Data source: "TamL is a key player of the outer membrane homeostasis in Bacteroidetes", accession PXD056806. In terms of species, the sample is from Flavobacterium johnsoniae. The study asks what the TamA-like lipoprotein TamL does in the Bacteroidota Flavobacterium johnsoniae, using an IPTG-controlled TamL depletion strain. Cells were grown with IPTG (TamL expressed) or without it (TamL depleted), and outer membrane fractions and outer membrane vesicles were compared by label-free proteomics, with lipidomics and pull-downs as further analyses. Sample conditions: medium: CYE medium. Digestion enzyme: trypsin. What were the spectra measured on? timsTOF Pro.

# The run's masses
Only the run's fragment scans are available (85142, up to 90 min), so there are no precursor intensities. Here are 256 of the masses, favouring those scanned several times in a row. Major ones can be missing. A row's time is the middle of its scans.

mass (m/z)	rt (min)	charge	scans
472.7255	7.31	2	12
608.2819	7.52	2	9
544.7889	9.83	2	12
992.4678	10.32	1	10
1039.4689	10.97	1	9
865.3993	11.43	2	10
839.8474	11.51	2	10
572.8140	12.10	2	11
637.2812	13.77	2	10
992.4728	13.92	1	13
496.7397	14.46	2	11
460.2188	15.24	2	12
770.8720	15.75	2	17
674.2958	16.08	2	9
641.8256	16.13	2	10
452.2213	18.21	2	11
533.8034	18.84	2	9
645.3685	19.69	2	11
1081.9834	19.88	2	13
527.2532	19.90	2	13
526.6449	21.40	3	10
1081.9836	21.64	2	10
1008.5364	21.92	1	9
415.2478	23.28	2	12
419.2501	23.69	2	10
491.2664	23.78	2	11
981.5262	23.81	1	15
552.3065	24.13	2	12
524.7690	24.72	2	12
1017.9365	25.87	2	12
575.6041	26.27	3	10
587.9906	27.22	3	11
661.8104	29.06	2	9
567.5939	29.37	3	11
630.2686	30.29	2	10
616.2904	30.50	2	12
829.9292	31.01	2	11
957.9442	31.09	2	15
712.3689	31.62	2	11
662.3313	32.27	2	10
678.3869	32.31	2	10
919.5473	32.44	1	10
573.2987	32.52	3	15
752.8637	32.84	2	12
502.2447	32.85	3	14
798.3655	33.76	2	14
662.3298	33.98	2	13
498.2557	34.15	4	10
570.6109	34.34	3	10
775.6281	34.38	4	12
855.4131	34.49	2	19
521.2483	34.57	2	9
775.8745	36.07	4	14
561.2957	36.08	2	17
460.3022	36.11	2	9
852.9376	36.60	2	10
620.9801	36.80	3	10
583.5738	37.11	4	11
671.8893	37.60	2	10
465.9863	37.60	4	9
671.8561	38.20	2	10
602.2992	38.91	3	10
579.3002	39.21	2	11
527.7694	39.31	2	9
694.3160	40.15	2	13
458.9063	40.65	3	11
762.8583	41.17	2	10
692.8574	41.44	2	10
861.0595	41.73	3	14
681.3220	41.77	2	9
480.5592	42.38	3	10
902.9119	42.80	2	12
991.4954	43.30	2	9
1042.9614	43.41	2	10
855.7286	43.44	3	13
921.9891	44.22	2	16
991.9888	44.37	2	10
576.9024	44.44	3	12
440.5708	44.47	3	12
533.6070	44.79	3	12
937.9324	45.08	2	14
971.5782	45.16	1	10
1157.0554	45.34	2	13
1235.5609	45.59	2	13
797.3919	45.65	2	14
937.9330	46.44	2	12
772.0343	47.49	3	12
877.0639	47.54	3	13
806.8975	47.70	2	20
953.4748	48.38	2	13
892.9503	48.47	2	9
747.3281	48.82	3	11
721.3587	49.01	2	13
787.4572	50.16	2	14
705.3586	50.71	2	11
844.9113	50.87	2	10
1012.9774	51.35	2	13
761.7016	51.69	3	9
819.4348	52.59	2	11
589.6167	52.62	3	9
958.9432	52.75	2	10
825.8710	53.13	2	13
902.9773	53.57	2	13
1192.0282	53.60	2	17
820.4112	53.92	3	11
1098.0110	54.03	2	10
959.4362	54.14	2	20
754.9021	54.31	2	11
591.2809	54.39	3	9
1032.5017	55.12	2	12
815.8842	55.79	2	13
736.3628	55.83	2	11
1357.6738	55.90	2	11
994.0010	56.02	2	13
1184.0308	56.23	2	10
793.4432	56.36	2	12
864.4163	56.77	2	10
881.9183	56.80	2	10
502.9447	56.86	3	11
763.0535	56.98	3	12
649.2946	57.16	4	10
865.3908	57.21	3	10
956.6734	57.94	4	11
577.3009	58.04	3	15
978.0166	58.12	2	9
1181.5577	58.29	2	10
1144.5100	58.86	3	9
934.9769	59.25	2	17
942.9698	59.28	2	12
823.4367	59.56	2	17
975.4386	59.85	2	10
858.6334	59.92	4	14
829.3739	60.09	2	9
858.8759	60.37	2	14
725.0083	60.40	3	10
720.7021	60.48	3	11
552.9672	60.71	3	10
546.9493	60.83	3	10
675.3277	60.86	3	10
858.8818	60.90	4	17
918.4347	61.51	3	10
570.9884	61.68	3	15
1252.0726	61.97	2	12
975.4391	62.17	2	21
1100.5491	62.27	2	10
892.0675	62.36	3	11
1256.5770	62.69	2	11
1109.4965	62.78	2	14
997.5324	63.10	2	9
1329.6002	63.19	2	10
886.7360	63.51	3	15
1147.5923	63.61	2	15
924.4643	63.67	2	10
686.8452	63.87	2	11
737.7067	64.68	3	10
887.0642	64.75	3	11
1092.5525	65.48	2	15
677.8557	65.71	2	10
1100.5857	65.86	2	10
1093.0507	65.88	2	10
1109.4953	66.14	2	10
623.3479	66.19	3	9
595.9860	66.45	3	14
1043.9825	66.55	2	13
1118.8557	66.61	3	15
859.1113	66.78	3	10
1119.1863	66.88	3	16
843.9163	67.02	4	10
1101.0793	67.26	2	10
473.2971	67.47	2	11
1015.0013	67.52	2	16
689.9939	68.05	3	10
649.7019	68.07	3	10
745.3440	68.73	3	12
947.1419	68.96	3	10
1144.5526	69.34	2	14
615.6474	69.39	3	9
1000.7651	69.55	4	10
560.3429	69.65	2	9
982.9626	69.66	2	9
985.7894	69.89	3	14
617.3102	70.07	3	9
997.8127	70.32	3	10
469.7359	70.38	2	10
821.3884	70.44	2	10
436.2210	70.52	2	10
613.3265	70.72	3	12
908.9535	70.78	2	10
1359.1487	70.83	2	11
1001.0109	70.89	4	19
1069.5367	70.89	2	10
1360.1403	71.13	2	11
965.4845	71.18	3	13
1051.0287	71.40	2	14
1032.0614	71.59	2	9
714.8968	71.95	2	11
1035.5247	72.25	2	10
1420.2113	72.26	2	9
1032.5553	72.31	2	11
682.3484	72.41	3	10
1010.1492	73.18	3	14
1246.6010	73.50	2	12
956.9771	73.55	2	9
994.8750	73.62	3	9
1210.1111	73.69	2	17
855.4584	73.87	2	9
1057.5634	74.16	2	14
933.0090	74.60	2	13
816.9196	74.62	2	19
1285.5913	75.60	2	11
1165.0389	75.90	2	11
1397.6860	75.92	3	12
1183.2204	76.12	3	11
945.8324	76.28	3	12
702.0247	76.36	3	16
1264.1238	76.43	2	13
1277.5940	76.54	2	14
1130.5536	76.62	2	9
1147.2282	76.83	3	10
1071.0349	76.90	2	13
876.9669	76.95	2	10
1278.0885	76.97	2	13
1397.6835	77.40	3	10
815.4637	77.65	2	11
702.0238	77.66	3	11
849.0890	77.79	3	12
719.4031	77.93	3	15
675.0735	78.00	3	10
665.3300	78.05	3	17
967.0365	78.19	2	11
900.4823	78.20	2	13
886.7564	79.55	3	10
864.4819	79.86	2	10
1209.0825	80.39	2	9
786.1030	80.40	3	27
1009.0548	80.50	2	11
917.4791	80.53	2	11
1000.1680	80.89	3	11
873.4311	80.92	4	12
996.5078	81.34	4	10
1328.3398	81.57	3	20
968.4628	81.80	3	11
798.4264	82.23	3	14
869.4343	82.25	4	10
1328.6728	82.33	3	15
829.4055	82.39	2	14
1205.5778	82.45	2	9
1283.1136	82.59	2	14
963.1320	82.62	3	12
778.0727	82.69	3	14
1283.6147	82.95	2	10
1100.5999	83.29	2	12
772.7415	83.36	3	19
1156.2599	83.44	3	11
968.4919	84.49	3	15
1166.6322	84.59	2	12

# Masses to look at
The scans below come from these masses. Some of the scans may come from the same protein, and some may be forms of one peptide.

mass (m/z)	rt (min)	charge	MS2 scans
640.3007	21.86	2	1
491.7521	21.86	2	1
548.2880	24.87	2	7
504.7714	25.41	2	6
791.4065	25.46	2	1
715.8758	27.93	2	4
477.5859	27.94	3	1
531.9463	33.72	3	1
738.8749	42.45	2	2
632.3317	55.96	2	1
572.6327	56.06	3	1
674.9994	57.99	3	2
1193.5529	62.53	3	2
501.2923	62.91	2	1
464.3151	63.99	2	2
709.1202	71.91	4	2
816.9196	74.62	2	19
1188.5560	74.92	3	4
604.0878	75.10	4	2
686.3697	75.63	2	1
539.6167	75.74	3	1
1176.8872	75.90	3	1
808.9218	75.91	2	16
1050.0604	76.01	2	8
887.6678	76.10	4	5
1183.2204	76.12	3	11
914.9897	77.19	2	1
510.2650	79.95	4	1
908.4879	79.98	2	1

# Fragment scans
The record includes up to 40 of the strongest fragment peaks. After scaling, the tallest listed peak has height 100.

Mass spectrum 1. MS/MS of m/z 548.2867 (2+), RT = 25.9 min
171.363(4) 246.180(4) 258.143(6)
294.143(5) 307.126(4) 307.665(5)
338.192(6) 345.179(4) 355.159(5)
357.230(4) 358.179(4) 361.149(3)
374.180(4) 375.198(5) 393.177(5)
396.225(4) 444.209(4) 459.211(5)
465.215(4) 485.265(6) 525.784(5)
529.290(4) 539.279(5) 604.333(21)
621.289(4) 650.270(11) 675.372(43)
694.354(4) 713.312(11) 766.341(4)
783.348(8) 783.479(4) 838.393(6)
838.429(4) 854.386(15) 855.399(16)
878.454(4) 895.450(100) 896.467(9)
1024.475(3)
Peptide call: SLGYATQEVK
Assignment confidence: very high, 99%
Source protein: SusC-like TonB-dependent receptor (Fjoh_0403, A5FMY7)
What each peak is:
y2	246.180
b3	258.143
y6++	338.192
internal GYAT	393.177
y4-H2O	485.265
prec-H2O++	539.279
y5	604.333
y6	675.372
y7	838.429
y8	895.450

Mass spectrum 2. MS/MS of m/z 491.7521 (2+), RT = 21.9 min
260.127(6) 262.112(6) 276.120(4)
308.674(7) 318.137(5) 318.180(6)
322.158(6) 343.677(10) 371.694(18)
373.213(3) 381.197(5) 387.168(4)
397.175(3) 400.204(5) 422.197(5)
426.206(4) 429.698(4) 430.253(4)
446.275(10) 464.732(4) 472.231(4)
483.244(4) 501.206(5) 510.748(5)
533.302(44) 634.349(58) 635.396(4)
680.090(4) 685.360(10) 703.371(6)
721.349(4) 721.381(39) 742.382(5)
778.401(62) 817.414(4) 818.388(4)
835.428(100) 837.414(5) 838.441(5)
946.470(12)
Peptide call: FGGSTSAISR
Assignment confidence: very high, 99%
Source protein: SusC-like TonB-dependent receptor (Fjoh_0403, A5FMY7)
What each peak is:
internal STS	276.120
y6-H2O++	308.674
y5	533.302
y6	634.349
y7-H2O	703.371
b8	721.349
y7	721.381
y8	778.401
y9-H2O	817.414
y9	835.428

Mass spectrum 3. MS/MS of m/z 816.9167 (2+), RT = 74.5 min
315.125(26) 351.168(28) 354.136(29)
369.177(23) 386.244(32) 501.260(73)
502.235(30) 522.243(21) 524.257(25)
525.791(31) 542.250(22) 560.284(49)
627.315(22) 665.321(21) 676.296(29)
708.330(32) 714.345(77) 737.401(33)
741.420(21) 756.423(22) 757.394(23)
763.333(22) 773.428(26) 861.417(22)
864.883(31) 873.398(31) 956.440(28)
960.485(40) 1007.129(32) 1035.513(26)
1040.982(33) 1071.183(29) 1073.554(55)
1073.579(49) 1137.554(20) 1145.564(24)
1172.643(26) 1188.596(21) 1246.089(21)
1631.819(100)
Peptide call: ASSSQVLVFSYIGM[Oxidation]K
Assignment confidence: very high, 99%
Source protein: SusC-like TonB-dependent receptor (Fjoh_0403, A5FMY7)
What each peak is:
b4-H2O	315.125
y3	351.168
b6-H2O	542.250
y5	627.315
y6	714.345
y7	861.417
y8	960.485
y9	1073.579
y10	1172.643

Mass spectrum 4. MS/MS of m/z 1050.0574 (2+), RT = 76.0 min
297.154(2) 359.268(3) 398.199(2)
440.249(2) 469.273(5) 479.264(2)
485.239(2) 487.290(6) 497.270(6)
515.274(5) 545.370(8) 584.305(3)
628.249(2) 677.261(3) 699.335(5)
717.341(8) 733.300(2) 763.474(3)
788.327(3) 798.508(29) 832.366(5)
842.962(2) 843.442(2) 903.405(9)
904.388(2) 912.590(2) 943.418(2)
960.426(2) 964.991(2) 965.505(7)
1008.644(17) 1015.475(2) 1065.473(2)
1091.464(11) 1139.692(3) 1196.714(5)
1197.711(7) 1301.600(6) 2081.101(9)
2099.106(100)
Peptide call: AVSGTVSDN[Deamidated]AGMPLPGVSVLVK
Assignment confidence: high, 90%
Source protein: SusC-like TonB-dependent receptor (Fjoh_0403, A5FMY7)
What each peak is:
b4-H2O	297.154
y3	359.268
b5-H2O	398.199
internal PGVSV	440.249
a6	487.290
b6-H2O	497.270
b6	515.274
y5	545.370
b7-H2O	584.305
b8-H2O	699.335
b8	717.341
y8	798.508
b9	832.366
b10	903.405
b11	960.426
y20++	964.991
y10	1008.644
b12	1091.464
y11	1139.692
y12	1196.714
y12 iso1	1197.711
b14	1301.600
prec	2099.106

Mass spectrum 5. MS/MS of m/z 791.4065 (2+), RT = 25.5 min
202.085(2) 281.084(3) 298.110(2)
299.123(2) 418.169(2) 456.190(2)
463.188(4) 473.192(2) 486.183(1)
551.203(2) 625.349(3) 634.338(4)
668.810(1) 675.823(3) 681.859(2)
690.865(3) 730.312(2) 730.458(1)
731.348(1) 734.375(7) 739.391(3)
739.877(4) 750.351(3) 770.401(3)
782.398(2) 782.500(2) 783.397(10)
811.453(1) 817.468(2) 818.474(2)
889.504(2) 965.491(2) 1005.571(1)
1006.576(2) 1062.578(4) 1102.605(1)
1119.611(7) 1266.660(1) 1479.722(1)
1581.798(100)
Peptide call: NSNFGGSTSAISRGVK
Assignment confidence: very high, 99%
Source protein: SusC-like TonB-dependent receptor (Fjoh_0403, A5FMY7)
What each peak is:
b2	202.085
b3-H2O	298.110
b4	463.188
b14++	668.810
y14-H2O++	681.859
y14++	690.865
y7	730.458
y15++	734.375
prec-H2O++	782.398
y10	1005.571
y10 iso1	1006.576
y11	1062.578
y12-NH3	1102.605
y12	1119.611
y13	1266.660
prec	1581.798

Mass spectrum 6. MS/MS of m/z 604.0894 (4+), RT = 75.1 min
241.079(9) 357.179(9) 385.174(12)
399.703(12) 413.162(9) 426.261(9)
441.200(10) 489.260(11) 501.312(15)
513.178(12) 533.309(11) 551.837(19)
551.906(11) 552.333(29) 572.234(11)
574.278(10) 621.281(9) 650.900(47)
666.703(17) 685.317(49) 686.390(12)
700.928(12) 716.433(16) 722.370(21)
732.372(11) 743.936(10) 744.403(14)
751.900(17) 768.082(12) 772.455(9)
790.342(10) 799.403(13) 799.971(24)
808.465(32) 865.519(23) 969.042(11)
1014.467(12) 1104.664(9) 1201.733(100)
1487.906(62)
Peptide call: LAGDAQELESVVVTTALGVKREK
Assignment confidence: high, 90%
Source protein: SusC-like TonB-dependent receptor (Fjoh_0403, A5FMY7)
What each peak is:
b4	357.179
y9++	501.312
y10++	551.837
y12++	650.900
b7	685.317
y19+++	686.390
y6	716.433
y15-NH3++	799.971
y15++	808.465
b10	1014.467
y11	1201.733

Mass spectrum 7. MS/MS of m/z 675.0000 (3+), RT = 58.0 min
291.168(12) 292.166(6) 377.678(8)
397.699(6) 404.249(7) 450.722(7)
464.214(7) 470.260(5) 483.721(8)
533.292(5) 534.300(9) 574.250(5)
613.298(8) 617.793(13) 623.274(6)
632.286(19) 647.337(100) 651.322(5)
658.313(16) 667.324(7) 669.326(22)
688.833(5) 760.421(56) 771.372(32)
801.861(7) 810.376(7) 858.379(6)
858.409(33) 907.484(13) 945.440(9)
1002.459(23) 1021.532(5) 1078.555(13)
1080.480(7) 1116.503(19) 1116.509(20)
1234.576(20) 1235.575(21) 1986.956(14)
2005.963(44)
Peptide call: GGDLRNGTSSGNFLNELSGK
Assignment confidence: very high, 99%
Source protein: SusC-like TonB-dependent receptor (Fjoh_0403, A5FMY7)
What each peak is:
y3	291.168
b8-NH3++	377.678
y4	404.249
b10-H2O++	464.214
internal LNEL	470.260
y5	533.292
b6	613.298
b13++	632.286
y6	647.337
prec-NH3+++	669.326
b14++	688.833
y7	760.421
b8	771.372
b16-NH3++	801.861
b16++	810.376
b9	858.409
y8	907.484
b10	945.440
b11	1002.459
y9	1021.532
y10	1078.555
b12	1116.503

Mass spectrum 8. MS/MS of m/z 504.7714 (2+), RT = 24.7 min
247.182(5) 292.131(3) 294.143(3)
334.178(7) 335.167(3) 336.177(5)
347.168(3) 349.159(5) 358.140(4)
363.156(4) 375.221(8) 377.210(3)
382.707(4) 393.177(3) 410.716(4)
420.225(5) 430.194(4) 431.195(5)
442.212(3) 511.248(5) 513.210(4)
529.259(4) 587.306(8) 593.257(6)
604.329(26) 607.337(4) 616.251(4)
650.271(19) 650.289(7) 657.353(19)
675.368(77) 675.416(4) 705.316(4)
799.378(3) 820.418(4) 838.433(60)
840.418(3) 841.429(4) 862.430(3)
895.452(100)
Against scan 1, this peptide measures about 87.03 Da lighter. The peaks in common include scan 1's y5, y6, y7 and y8.
Peptide call: LGYATQEVK
Assignment confidence: very high, 99%
Source protein: SusC-like TonB-dependent receptor (Fjoh_0403, A5FMY7)
What each peak is:
internal GYA	292.131
b3	334.178
y3	375.221
internal GYAT	393.177
y7-H2O++	410.716
internal ATQE	430.194
y5-NH3	587.306
y5	604.329
y6-H2O	657.353
y6	675.368
y7-H2O	820.418
y7	838.433
b8	862.430
y8	895.452

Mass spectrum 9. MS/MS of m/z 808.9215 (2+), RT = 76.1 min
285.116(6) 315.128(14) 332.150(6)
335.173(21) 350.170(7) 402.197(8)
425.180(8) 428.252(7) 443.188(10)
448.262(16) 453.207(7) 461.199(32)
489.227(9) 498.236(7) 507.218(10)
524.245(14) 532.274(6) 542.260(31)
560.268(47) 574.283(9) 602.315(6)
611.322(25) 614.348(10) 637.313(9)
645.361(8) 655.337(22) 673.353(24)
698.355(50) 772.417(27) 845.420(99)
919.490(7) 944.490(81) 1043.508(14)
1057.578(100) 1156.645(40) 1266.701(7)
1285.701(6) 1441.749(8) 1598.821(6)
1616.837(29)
Compared with scan 3, this peptide measures about 15.99 Da lighter. Moved by the same mass: scan 3's y3 to 335.173, y5 to 611.322, y6 to 698.355, y7 to 845.420, y8 to 944.490.
Peptide call: ASSSQVLVFSYIGMK
Assignment confidence: very high, 99%
Source protein: SusC-like TonB-dependent receptor (Fjoh_0403, A5FMY7)
What each peak is:
b4-H2O	315.128
y3	335.173
internal SSQV	402.197
internal SQVL	428.252
b5-H2O	443.188
y4	448.262
b5	461.199
a6	532.274
b6-H2O	542.260
b6	560.268
y5	611.322
a7	645.361
b7-H2O	655.337
b7	673.353
y6	698.355
b8	772.417
y7	845.420
b9	919.490
y8	944.490
y9	1057.578
y10	1156.645
y11-H2O	1266.701
y13-NH3	1441.749
prec	1616.837

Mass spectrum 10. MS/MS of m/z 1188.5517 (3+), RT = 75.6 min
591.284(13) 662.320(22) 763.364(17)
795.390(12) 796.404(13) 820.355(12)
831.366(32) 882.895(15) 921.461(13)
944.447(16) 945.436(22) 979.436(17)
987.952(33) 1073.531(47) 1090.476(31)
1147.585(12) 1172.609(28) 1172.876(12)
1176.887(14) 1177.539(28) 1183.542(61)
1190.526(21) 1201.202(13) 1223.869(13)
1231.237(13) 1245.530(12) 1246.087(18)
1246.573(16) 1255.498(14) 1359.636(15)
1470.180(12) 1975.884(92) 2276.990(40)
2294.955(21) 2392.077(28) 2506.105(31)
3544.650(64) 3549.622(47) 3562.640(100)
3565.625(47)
Peptide call: AIGQSNEM[Oxidation]LIVIDGMPINN[Deamidated]GNNTNDGTTAQSSGGR
Assignment confidence: very low, 25%
Alternative assignments: AIGQSNEMLIVIDGM[Oxidation]PINNGNN[Deamidated]TNDGTTAQSSGGR (very low, 10%); AIGQSNEM[Oxidation]LIVIDGMPINNGNNTN[Deamidated]DGTTAQSSGGR (very low, 5%); AIGQSNEM[Oxidation]LIVIDGMPIN[Deamidated]NGNNTNDGTTAQSSGGR (very low, 5%); none of these (low, 55%)
Source protein: SusC-like TonB-dependent receptor (Fjoh_0403, A5FMY7), if the peptide is right
What each peak is for the first candidate:
y6	591.284
y7	662.320
y8	763.364
y20-H2O++	979.436
b10	1073.531
b11	1172.609
y20	1975.884
y24	2392.077

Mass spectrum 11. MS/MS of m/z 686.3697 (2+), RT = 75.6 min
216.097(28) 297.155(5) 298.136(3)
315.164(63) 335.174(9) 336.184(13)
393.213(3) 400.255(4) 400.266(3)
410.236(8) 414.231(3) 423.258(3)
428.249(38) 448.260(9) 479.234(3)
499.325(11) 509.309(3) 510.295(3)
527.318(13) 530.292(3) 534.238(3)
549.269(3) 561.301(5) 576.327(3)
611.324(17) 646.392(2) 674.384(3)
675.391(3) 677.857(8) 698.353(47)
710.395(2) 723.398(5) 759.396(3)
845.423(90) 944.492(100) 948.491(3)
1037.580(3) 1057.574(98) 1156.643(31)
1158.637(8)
Compared with scan 9, the neutral mass is about 245.10 Da lighter. The peaks in common include scan 9's y3, y4, y5, y6, y7, y8, y9 and y10. Moved by the same mass: scan 9's b5 to 216.097 (b2 here), b6 to 315.164 (b3 here), b7 to 428.249 (b4 here), b8 to 527.318 (b5 here), b9 to 674.384 (b6 here).
Peptide call: SQVLVFSYIGMK
Assignment confidence: very high, 99%
Source protein: SusC-like TonB-dependent receptor (Fjoh_0403, A5FMY7)
What each peak is:
b2	216.097
b3-H2O	297.155
b3-NH3	298.136
b3	315.164
y3	335.174
a4	400.255
b4-H2O	410.236
b4	428.249
y4	448.260
a5	499.325
b5-H2O	509.309
b5-NH3	510.295
b5	527.318
y5	611.324
a6	646.392
b6	674.384
prec-NH3++	677.857
y6	698.353
y7	845.423
y8	944.492
y9	1057.574
y10	1156.643

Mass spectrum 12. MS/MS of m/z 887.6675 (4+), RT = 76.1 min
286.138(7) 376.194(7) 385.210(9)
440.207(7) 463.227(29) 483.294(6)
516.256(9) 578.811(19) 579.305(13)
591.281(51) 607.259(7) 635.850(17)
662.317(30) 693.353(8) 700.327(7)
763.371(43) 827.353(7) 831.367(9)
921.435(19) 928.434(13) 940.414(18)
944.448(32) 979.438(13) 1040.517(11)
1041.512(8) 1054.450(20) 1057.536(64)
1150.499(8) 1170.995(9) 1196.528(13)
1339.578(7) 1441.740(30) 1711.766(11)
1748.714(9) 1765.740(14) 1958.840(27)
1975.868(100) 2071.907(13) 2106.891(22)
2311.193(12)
Peptide call: AIGQSNEMLIVIDGMPINN[Deamidated]GNNTNDGTTAQSSGGR
Assignment confidence: low, 55%
Alternative assignments: AIGQSNEMLIVIDGMPINNGN[Deamidated]NTNDGTTAQSSGGR (very low, 10%); AIGQSNEMLIVIDGMPINNGNN[Deamidated]TNDGTTAQSSGGR (very low, 10%); AIGQSNEMLIVIDGMPIN[Deamidated]NGNNTNDGTTAQSSGGR (very low, 10%); none of these (very low, 15%)
Source protein: SusC-like TonB-dependent receptor (Fjoh_0403, A5FMY7)
What each peak is for the first candidate:
internal IDG	286.138
y4	376.194
internal VIDG	385.210
b5-NH3	440.207
y5	463.227
y6	591.281
y7	662.317
b7	700.327
y8	763.371
b8	831.367
y10	921.435
b9	944.448
y20-H2O++	979.438
b10-NH3	1040.517
b10-NH3 iso1	1041.512
b10	1057.536
y12	1150.499
y24++	1196.528
b14	1441.740
y18-NH3	1748.714
y18	1765.740
y20-NH3	1958.840
y20	1975.868
y21	2106.891

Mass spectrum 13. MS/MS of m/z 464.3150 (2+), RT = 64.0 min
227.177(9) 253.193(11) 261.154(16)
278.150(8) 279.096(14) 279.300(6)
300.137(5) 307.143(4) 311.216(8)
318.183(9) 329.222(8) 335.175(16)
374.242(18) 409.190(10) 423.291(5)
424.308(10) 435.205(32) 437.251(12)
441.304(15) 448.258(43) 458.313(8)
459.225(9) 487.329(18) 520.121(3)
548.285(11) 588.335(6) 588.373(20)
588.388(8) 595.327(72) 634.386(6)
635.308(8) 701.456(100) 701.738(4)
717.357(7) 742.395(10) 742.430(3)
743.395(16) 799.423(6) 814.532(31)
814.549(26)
Peptide call: ILLTIINK
Assignment confidence: very high, 99%
Source protein: Holliday junction branch migration complex subunit RuvB (ruvB, A5FJE5)
What each peak is:
b2	227.177
y2	261.154
y3	374.242
b4-H2O	423.291
b4	441.304
y4	487.329
y5	588.373
y6	701.456
y7	814.532
Likely also present: EGFFIGMK, charge 2, m/z 464.73; its peaks: y3 335.175, y4 448.258, y5 595.327, y6 742.395, y7 799.423

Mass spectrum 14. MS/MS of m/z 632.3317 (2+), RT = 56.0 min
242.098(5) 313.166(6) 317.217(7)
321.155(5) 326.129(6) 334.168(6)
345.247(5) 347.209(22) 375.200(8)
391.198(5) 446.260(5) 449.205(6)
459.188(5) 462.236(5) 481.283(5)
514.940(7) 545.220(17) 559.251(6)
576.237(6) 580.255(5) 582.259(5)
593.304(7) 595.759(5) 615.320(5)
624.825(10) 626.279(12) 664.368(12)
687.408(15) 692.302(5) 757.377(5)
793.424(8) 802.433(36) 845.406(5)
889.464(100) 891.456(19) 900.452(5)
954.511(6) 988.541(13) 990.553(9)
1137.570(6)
Peptide call: AGFVSDVNEVVK
Assignment confidence: high, 90%
Source protein: S1 motif domain-containing protein (SAMN05444388_101924, A0A1M5HMM2)
What each peak is:
y3	345.247
a4	347.209
b4	375.200
internal GFVS	391.198
internal FVSD	449.205
b5	462.236
b6-H2O	559.251
y6	687.408
y7	802.433
y8	889.464
y9	988.541

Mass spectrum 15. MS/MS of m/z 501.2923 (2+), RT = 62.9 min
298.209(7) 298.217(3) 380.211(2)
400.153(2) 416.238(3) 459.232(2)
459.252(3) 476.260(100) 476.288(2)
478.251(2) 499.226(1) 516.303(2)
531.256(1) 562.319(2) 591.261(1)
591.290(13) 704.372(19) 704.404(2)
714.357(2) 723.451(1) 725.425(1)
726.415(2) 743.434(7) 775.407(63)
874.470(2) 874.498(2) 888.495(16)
Peptide call: ILAIDPGFR
Assignment confidence: very high, 99%
Source protein: S1 motif domain-containing protein (SAMN05444388_101924, A0A1M5HMM2)
What each peak is:
b3	298.209
y4-NH3	459.232
y4	476.260
y5	591.290
y6	704.372
y7	775.407
y8	888.495

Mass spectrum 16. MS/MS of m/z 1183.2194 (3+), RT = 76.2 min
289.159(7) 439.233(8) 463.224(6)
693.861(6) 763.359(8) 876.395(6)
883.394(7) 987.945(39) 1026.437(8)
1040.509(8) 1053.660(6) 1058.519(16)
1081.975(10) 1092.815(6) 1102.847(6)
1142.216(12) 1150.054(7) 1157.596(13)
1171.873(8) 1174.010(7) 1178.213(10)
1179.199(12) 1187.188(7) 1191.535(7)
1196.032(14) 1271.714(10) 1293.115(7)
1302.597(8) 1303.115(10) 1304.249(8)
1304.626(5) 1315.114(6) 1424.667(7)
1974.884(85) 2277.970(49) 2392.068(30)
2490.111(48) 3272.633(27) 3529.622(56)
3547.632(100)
Peptide call: AIGQSN[Deamidated]EMLIVIDGMPINNGNNTNDGTTAQSSGGR
Assignment confidence: low, 40%
Alternative assignments: AIGQ[Deamidated]SNEMLIVIDGMPINNGNNTNDGTTAQSSGGR (very low, 5%); none of these (low, 55%)
Source protein: SusC-like TonB-dependent receptor (Fjoh_0403, A5FMY7), if the peptide is right
What each peak is for the first candidate:
y3	289.159
b5-H2O	439.233
y5	463.224
y8	763.359
y20++	987.945
b10-H2O	1040.509
b10	1058.519
y22++	1081.975
b11	1157.596
y24++	1196.032
y26-H2O++	1293.115
y20	1974.884
y23	2277.970
y25	2490.111
prec	3547.632

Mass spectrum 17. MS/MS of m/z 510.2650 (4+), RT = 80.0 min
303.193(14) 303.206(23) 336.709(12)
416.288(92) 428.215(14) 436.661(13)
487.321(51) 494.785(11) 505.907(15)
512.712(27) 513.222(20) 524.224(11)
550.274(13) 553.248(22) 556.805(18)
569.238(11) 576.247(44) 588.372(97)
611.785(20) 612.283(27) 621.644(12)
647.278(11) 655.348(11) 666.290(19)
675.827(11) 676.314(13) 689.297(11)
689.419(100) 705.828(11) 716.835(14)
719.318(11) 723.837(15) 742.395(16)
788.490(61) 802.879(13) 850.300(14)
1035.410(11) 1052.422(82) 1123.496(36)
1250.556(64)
Peptide call: LAGDAQELESVVVTTALGVK with a calcium ion in place of two protons (+37.947 Da) (unlocalised)
Assignment confidence: low, 40%
Alternative assignments: none of these (low, 60%)
Source protein: SusC-like TonB-dependent receptor (Fjoh_0403, A5FMY7), if the peptide is right
What each peak is:
y3	303.206
y4	416.288
b5	428.215
y5	487.321
y6	588.372
y7	689.419
y8	788.490
b10	1052.422
b12	1250.556

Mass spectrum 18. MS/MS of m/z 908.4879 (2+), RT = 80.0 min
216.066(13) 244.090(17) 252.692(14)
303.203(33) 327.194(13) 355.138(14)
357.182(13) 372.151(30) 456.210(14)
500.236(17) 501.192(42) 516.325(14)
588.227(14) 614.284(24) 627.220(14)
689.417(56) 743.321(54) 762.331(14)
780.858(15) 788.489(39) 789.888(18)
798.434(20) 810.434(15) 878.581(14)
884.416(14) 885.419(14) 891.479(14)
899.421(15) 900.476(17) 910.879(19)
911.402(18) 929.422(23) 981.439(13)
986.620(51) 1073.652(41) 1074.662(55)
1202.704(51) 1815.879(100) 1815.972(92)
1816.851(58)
Peptide call: GDAQELESVVVTTALGVK
Assignment confidence: very high, 99%
Source protein: SusC-like TonB-dependent receptor (Fjoh_0403, A5FMY7)
What each peak is:
b3	244.090
y3	303.203
b4	372.151
internal QELE	500.236
b5	501.192
b6	614.284
y7	689.417
b7	743.321
y8	788.489
b9-H2O	911.402
b9	929.422
y10	986.620
y11	1073.652
y12	1202.704
prec	1815.972

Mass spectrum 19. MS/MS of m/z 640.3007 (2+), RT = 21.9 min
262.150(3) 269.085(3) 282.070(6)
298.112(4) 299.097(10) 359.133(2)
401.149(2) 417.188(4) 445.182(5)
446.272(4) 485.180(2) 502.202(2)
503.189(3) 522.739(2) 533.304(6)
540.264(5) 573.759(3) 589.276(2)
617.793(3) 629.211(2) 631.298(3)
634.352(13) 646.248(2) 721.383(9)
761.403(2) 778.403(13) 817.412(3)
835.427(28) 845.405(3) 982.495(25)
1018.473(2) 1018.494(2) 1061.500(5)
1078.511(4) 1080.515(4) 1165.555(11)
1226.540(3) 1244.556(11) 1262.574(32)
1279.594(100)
Relative to scan 2, the neutral mass is about 297.10 Da heavier. The peaks in common include that scan's y5, y6, y7, y8 and y9.
Peptide call: NS[Dehydrated]NFGGSTSAISR
Assignment confidence: moderate, 75%
Alternative assignments: none of these (very low, 25%)
Source protein: SusC-like TonB-dependent receptor (Fjoh_0403, A5FMY7), if the peptide is right
What each peak is:
y2	262.150
b3	298.112
a4	417.188
b4	445.182
y4	446.272
b5-NH3	485.180
b5	502.202
y5	533.304
y11-NH3++	540.264
prec-H2O++	631.298
y6	634.352
y7	721.383
y8	778.403
y9-H2O	817.412
y9	835.427
y10	982.495
y12	1165.555
prec	1279.594

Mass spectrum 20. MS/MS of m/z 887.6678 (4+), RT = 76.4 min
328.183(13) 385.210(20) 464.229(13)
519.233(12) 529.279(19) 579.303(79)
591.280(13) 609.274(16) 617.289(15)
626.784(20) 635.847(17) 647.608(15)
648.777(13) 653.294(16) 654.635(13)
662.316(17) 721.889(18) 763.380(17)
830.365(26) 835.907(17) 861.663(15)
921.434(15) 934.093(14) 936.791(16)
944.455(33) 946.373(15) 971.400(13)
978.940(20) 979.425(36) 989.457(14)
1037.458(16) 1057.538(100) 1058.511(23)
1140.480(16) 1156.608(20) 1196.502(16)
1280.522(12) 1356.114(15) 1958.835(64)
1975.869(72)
Peptide call: AIGQSNEMLIVIDGMPINN[Deamidated]GNNTNDGTTAQSSGGR
Assignment confidence: very low, 30%
Alternative assignments: AIGQSNEMLIVIDGMPINNGNN[Deamidated]TNDGTTAQSSGGR (very low, 5%); AIGQSNEMLIVIDGMPINNGNNTN[Deamidated]DGTTAQSSGGR (very low, 5%); AIGQSNEMLIVIDGMPIN[Deamidated]NGNNTNDGTTAQSSGGR (very low, 5%); none of these (low, 55%)
Source protein: SusC-like TonB-dependent receptor (Fjoh_0403, A5FMY7), if the peptide is right
What each peak is for the first candidate:
internal VIDG	385.210
y6	591.280
y7	662.316
y8	763.380
y10	921.434
b9	944.455
y20-H2O++	979.425
b10	1057.538
b11	1156.608
y24++	1196.502
y20-NH3	1958.835
y20	1975.869

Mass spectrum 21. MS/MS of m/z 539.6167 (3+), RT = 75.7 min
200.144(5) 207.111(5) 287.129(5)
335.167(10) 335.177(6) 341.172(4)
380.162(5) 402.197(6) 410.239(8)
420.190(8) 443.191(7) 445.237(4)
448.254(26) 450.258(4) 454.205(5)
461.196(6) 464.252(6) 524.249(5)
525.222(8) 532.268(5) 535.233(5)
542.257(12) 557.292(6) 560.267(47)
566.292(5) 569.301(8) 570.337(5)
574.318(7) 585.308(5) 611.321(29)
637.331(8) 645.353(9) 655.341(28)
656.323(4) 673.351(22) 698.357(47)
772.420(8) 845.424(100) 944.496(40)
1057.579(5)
The same neutral mass as scan 9, at another charge and at about the same time. Shared peaks include scan 9's b8, y3, y4, y5, y6, y7, y8 and y9.
Peptide call: ASSSQVLVFSYIGMK
Assignment confidence: very high, 99%
Source protein: SusC-like TonB-dependent receptor (Fjoh_0403, A5FMY7)
What each peak is:
y3	335.177
y6-NH3++	341.172
internal SSQV	402.197
b5-H2O	443.191
y4	448.254
b5	461.196
b6-H2O	542.257
b6	560.267
y5	611.321
a7	645.353
b7-H2O	655.341
b7-NH3	656.323
b7	673.351
y6	698.357
b8	772.420
y7	845.424
y8	944.496
y9	1057.579

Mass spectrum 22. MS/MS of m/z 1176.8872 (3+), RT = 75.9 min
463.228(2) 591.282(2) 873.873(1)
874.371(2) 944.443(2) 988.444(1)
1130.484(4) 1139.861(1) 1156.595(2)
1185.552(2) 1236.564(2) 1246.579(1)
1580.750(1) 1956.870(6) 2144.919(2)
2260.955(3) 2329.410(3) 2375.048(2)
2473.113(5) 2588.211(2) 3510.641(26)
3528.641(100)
Peptide call: AIGQSNEMLIVIDGMPINNGNNT[Dehydrated]NDGTTAQSSGGR
Assignment confidence: very low, 10%
Alternative assignments: AIGQSNEMLIVIDGMPINNGNNTNDGT[Dehydrated]TAQSSGGR (very low, 10%); AIGQSNEMLIVIDGMPINNGNNTNDGTT[Dehydrated]AQSSGGR (very low, 10%); AIGQSNEMLIVIDGMPINNGNNTND[Dehydrated]GTTAQSSGGR (very low, 5%); none of these (moderate, 65%)
Source protein: SusC-like TonB-dependent receptor (Fjoh_0403, A5FMY7), if the peptide is right
What each peak is for the first candidate:
y5	463.228
y6	591.282
y18++	873.873
y18++ iso1	874.371
b9	944.443
y23++	1130.484
b11	1156.595
y25++	1236.564
y20	1956.870
y22	2144.919
prec	3528.641

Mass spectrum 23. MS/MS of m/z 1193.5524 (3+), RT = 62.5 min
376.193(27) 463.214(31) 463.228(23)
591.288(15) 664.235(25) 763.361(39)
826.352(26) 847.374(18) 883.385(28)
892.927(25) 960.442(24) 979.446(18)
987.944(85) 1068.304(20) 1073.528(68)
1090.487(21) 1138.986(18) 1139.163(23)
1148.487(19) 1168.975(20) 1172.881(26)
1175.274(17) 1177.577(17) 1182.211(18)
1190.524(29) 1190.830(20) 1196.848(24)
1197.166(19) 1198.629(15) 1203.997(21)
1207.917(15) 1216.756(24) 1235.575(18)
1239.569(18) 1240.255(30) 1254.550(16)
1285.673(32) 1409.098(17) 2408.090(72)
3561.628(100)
Peptide call: AIGQSNEM[Oxidation]LIVIDGM[Oxidation]PINNGNNTNDGTTAQSSGGR
Assignment confidence: high, 90%
Source protein: SusC-like TonB-dependent receptor (Fjoh_0403, A5FMY7)
What each peak is:
y4	376.193
y5	463.228
y6	591.288
y8	763.361
b8	847.374
b9	960.442
y20-NH3++	979.446
y20++	987.944
b10	1073.528
y23-NH3++	1138.986
b12	1285.673

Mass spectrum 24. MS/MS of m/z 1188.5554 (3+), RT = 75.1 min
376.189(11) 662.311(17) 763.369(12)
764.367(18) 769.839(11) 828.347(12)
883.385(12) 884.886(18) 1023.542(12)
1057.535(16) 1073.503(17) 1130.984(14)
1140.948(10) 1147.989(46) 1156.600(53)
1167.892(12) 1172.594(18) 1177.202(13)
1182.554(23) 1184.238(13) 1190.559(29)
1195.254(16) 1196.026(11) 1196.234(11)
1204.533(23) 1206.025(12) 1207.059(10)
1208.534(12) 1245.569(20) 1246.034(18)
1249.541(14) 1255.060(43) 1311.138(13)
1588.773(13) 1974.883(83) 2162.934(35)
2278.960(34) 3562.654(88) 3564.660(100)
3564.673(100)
Peptide call: AIGQSNEMLIVIDGM[Oxidation]PINNGNNTNDGTTAQSSGGR as its M+1 isotope
Assignment confidence: very low, 20%
Alternative assignments: AIGQSNEMLIVIDGM[Oxidation]PINN[Deamidated]GNNTNDGTTAQSSGGR (very low, 20%); AIGQSNEMLIVIDGM[Oxidation]PINNGNNTN[Deamidated]DGTTAQSSGGR (very low, 5%); none of these (low, 55%)
Source protein: SusC-like TonB-dependent receptor (Fjoh_0403, A5FMY7), if the peptide is right
What each peak is for the first candidate:
y4	376.189
y8	763.369
y8 iso1	764.367
b10	1057.535
b11	1156.600
prec-NH3+++	1182.554
b15	1588.773
y20	1974.883
prec	3562.654

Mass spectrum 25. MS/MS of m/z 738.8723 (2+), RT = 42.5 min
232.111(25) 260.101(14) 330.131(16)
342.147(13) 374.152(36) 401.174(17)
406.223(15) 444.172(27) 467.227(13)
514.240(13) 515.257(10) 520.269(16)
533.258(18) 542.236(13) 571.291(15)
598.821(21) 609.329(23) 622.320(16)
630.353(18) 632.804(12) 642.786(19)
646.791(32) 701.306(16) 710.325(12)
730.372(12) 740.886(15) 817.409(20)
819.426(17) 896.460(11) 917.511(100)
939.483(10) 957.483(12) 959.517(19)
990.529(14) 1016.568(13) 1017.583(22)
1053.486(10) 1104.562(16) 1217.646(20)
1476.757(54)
Peptide call: C[Carbamidomethyl]VNSVGININTASK
Assignment confidence: high, 90%
Source protein: S1 motif domain-containing protein (SAMN05444388_101924, A0A1M5HMM2)
What each peak is:
a2	232.111
b3	374.152
y4	406.223
y5	520.269
b5-H2O	542.236
y12++	609.329
prec-NH3++	730.372
y9	917.511
b9-H2O	939.483
b9	957.483
y10	1016.568
y12	1217.646

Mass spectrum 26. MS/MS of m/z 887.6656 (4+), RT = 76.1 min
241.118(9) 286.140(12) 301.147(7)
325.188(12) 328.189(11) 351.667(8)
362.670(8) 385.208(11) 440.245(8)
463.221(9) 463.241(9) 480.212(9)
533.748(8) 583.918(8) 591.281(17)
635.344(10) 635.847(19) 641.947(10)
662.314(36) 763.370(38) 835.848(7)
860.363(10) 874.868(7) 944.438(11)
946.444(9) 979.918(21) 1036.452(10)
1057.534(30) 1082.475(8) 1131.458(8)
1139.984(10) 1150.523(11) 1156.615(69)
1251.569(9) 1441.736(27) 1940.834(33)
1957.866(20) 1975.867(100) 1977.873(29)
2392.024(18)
Compared with scan 23, this peptide measures about 31.00 Da lighter. Recurring here: that scan's y5, y6 and y8.
Peptide call: AIGQSNEMLIVIDGMPINN[Deamidated]GNNTNDGTTAQSSGGR
Assignment confidence: low, 55%
Alternative assignments: AIGQSNEMLIVIDGMPIN[Deamidated]NGNNTNDGTTAQSSGGR (very low, 10%); AIGQSNEMLIVIDGMPINNGNN[Deamidated]TNDGTTAQSSGGR (very low, 10%); AIGQSNEMLIVIDGMPINNGN[Deamidated]NTNDGTTAQSSGGR (very low, 10%); none of these (very low, 15%)
Source protein: SusC-like TonB-dependent receptor (Fjoh_0403, A5FMY7)
What each peak is for the first candidate:
internal IDG	286.140
internal PIN	325.188
internal VID	328.189
internal VIDG	385.208
y5	463.221
y6	591.281
y7	662.314
y8	763.370
y18-NH3++	874.868
b9	944.438
y20-NH3++	979.918
y11	1036.452
b10	1057.534
y22++	1082.475
y23-NH3++	1131.458
y23++	1139.984
y12	1150.523
b11	1156.615
y13	1251.569
b14	1441.736
y20-H2O	1957.866
y20	1975.867
y24	2392.024

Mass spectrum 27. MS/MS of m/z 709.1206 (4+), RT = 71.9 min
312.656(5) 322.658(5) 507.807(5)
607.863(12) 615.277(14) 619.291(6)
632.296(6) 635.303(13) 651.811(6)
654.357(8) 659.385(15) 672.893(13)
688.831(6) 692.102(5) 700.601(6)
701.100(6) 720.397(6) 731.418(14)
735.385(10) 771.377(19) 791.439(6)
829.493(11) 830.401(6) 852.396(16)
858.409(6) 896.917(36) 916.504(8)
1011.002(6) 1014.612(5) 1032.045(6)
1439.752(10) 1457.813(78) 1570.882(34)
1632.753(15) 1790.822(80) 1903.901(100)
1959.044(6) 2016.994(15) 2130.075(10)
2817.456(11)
Against scan 7, the neutral mass is about 810.48 Da heavier. The peaks in common include that scan's b8, b9, b13++ and b14++. Shifted by that mass: that scan's y6 to 1457.813 (y14 here), y7 to 1570.882 (y15 here).
Peptide call: GGDLRNGTSSGNFLNELSGKVAGVNITR
Assignment confidence: high, 90%
Source protein: SusC-like TonB-dependent receptor (Fjoh_0403, A5FMY7)
What each peak is:
y10++	507.807
y12++	607.863
b13++	632.296
y6	659.385
b14++	688.831
y14-H2O++	720.397
b8	771.377
y8	829.493
b9	858.409
y17++	916.504
y10	1014.612
y20++	1032.045
y14	1457.813
y15	1570.882
y19-NH3	1959.044

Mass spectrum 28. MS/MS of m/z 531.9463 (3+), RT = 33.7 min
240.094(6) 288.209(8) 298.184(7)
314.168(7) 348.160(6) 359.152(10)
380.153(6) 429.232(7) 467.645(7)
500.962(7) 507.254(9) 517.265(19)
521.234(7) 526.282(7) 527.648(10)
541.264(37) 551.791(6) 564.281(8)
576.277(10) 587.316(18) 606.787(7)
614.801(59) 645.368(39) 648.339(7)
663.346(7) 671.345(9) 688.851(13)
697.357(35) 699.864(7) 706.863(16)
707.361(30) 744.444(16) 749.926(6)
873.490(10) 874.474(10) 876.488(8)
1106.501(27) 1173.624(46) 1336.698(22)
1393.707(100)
Relative to scan 1, this peptide measures about 498.26 Da heavier. Shifted by that mass, divided by the ion's charge: scan 1's y2 to 744.444 (y7 here), y6 to 1173.624 (y11 here), y6++ to 587.316 (y11++ here), y7 to 1336.698 (y12 here), y8 to 1393.707 (y13 here).
Peptide call: SLGYATQEVKGGDLR
Assignment confidence: very high, 99%
Source protein: SusC-like TonB-dependent receptor (Fjoh_0403, A5FMY7)
What each peak is:
y2	288.209
y5	517.265
y10++	551.791
y11++	587.316
y6	645.368
y13-NH3++	688.851
y13++	697.357
y7	744.444
y8	873.490
y11	1173.624
y12	1336.698
y13	1393.707

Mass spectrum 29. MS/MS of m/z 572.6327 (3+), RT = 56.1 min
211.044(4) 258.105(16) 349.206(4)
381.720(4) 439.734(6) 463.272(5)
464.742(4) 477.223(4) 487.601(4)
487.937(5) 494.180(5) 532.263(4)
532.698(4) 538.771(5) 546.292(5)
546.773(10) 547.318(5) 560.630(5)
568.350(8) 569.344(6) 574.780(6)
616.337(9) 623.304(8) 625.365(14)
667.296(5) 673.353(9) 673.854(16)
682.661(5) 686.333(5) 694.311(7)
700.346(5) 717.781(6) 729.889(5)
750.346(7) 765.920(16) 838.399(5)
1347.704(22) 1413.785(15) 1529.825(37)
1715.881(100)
Peptide call: GEALDHALFHGPPGLGK
Assignment confidence: very high, 99%
Source protein: Holliday junction branch migration complex subunit RuvB (ruvB, A5FJE5)
What each peak is:
b3	258.105
y8++	381.720
y11++	547.318
y6	568.350
b11++	574.780
b12++	623.304
y7	625.365
y13++	673.353
b7	694.311
b14++	700.346
y14++	729.889
y15	1529.825
prec	1715.881

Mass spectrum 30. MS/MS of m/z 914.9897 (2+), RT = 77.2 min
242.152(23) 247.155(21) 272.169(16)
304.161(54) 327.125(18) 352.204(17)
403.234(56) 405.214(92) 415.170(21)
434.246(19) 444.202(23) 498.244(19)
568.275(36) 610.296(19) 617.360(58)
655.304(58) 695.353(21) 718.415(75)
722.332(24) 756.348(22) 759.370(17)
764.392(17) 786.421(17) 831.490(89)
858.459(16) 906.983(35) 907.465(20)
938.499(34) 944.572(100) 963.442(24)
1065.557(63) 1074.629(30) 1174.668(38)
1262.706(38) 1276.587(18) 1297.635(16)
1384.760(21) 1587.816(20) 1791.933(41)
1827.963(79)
Peptide call: LQYYSTELLTTIVER
Assignment confidence: very high, 99%
Source protein: Holliday junction branch migration complex subunit RuvB (ruvB, A5FJE5)
What each peak is:
b2	242.152
y2	304.161
y3	403.234
b3	405.214
b4	568.275
y5	617.360
b5	655.304
y6	718.415
b6	756.348
y7	831.490
y14++	858.459
y8	944.572
y10	1174.668
y13	1587.816

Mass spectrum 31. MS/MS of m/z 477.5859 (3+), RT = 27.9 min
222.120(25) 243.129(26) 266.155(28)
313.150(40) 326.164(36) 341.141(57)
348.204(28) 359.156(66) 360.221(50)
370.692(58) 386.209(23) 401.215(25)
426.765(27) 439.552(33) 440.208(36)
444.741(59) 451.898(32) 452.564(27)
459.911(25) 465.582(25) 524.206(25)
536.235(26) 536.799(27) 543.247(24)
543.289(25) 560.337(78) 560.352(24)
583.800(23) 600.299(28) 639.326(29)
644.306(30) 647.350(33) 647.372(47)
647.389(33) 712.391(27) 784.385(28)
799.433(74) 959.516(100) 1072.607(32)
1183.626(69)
Peptide call: TQEIAAT[Dehydrated]SSTVNVK
Assignment confidence: very low, 25%
Alternative assignments: TQEIAATS[Dehydrated]STVNVK (very low, 15%); none of these (low, 60%)
Source protein: SusC-like TonB-dependent receptor (Fjoh_0403, A5FMY7), if the peptide is right
What each peak is for the first candidate:
internal AAT[Dehydrated]S	313.150
b3-H2O	341.141
b3	359.156
y3	360.221
y9++	444.741
y11++	536.799
y5	560.337
y6	647.372
b8	784.385
y8-H2O	799.433
y10	959.516
y11	1072.607
y12-H2O	1183.626

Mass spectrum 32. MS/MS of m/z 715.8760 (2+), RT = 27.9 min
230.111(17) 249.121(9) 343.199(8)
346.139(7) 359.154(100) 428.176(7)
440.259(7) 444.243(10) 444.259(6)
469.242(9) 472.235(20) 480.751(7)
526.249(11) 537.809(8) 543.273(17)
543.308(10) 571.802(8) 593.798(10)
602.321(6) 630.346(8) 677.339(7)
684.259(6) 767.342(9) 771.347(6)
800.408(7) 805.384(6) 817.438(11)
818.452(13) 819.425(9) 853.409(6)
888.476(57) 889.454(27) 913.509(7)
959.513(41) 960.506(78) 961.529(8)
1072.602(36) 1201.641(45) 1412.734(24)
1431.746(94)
Peptide call: TQEIAAT[Dehydrated]SSTVNVK
Assignment confidence: very low, 15%
Alternative assignments: TQEIAATS[Dehydrated]STVNVK (very low, 10%); TQEIAATSST[Dehydrated]VNVK (very low, 10%); TQEIAATSS[Dehydrated]TVNVK (very low, 5%); none of these (low, 60%)
Source protein: SusC-like TonB-dependent receptor (Fjoh_0403, A5FMY7), if the peptide is right
What each peak is for the first candidate:
b2	230.111
y3-NH3	343.199
b3	359.154
a4	444.243
b4	472.235
b5-NH3	526.249
b5	543.273
y5-NH3	543.308
y6-NH3	630.346
b8-NH3	767.342
y8-NH3	800.408
y8	817.438
b9-H2O	853.409
y9	888.476
y10	959.513
y11	1072.602
y12	1201.641

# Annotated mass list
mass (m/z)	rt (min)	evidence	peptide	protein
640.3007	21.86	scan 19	NS[Dehydrated]NFGGSTSAISR (uncertain)	SusC-like TonB-dependent receptor (A5FMY7), if the peptide is right
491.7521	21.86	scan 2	FGGSTSAISR	SusC-like TonB-dependent receptor (A5FMY7)
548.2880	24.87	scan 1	SLGYATQEVK	SusC-like TonB-dependent receptor (A5FMY7)
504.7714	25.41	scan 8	LGYATQEVK	SusC-like TonB-dependent receptor (A5FMY7)
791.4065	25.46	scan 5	NSNFGGSTSAISRGVK	SusC-like TonB-dependent receptor (A5FMY7)
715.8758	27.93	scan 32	TQEIAAT[Dehydrated]SSTVNVK (only a guess)	SusC-like TonB-dependent receptor (A5FMY7), if the peptide is right
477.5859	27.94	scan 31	TQEIAAT[Dehydrated]SSTVNVK (only a guess)	SusC-like TonB-dependent receptor (A5FMY7), if the peptide is right
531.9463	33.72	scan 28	SLGYATQEVKGGDLR	SusC-like TonB-dependent receptor (A5FMY7)
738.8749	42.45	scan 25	C[Carbamidomethyl]VNSVGININTASK	S1 motif domain-containing protein (A0A1M5HMM2)
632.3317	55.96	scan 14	AGFVSDVNEVVK	S1 motif domain-containing protein (A0A1M5HMM2)
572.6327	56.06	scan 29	GEALDHALFHGPPGLGK	ruvB
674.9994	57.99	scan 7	GGDLRNGTSSGNFLNELSGK	SusC-like TonB-dependent receptor (A5FMY7)
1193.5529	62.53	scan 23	AIGQSNEM[Oxidation]LIVIDGM[Oxidation]PINNGNNTNDGTTAQSSGGR	SusC-like TonB-dependent receptor (A5FMY7)
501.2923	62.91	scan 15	ILAIDPGFR	S1 motif domain-containing protein (A0A1M5HMM2)
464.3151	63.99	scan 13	ILLTIINK	ruvB
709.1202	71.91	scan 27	GGDLRNGTSSGNFLNELSGKVAGVNITR	SusC-like TonB-dependent receptor (A5FMY7)
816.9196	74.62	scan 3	ASSSQVLVFSYIGM[Oxidation]K	SusC-like TonB-dependent receptor (A5FMY7)
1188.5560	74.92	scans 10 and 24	AIGQSNEM[Oxidation]LIVIDGMPINN[Deamidated]GNNTNDGTTAQSSGGR (only a guess)	SusC-like TonB-dependent receptor (A5FMY7), if the peptide is right
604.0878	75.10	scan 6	LAGDAQELESVVVTTALGVKREK	SusC-like TonB-dependent receptor (A5FMY7)
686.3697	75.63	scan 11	SQVLVFSYIGMK	SusC-like TonB-dependent receptor (A5FMY7)
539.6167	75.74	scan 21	ASSSQVLVFSYIGMK	SusC-like TonB-dependent receptor (A5FMY7)
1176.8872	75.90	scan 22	AIGQSNEMLIVIDGMPINNGNNT[Dehydrated]NDGTTAQSSGGR (only a guess)	SusC-like TonB-dependent receptor (A5FMY7), if the peptide is right
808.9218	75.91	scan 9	ASSSQVLVFSYIGMK	SusC-like TonB-dependent receptor (A5FMY7)
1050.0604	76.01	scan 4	AVSGTVSDN[Deamidated]AGMPLPGVSVLVK	SusC-like TonB-dependent receptor (A5FMY7)
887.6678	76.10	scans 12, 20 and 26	AIGQSNEMLIVIDGMPINN[Deamidated]GNNTNDGTTAQSSGGR (site uncertain)	SusC-like TonB-dependent receptor (A5FMY7)
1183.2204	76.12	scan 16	AIGQSN[Deamidated]EMLIVIDGMPINNGNNTNDGTTAQSSGGR (only a guess)	SusC-like TonB-dependent receptor (A5FMY7), if the peptide is right
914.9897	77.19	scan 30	LQYYSTELLTTIVER	ruvB
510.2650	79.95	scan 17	LAGDAQELESVVVTTALGVK with a calcium ion in place of two protons (+37.947 Da) (unlocalised) (only a guess)	SusC-like TonB-dependent receptor (A5FMY7), if the peptide is right
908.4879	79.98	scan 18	GDAQELESVVVTTALGVK	SusC-like TonB-dependent receptor (A5FMY7)

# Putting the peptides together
- Scans 1, 2, 3, 4, 5, 6, 7, 8, 9, 11, 12, 18, 21, 23, 26, 27 and 28: 13 peptides of SusC-like TonB-dependent receptor (Fjoh_0403, A5FMY7). These scans cover residues 26-47, 65-79, 94-116 and 118-206 of its 1083 residues. Scans 10, 16, 17, 19, 20, 22, 24, 31 and 32 may belong here too.
- Scans 13, 29 and 30: 3 peptides of Holliday junction branch migration complex subunit RuvB (ruvB, A5FJE5). These scans cover residues 52-68, 181-195 and 268-275 of its 340 residues.
- Scans 14, 15 and 25: 3 peptides of S1 motif domain-containing protein (SAMN05444388_101924, A0A1M5HMM2). These scans cover residues 316-324, 476-489 and 671-682 of its 707 residues.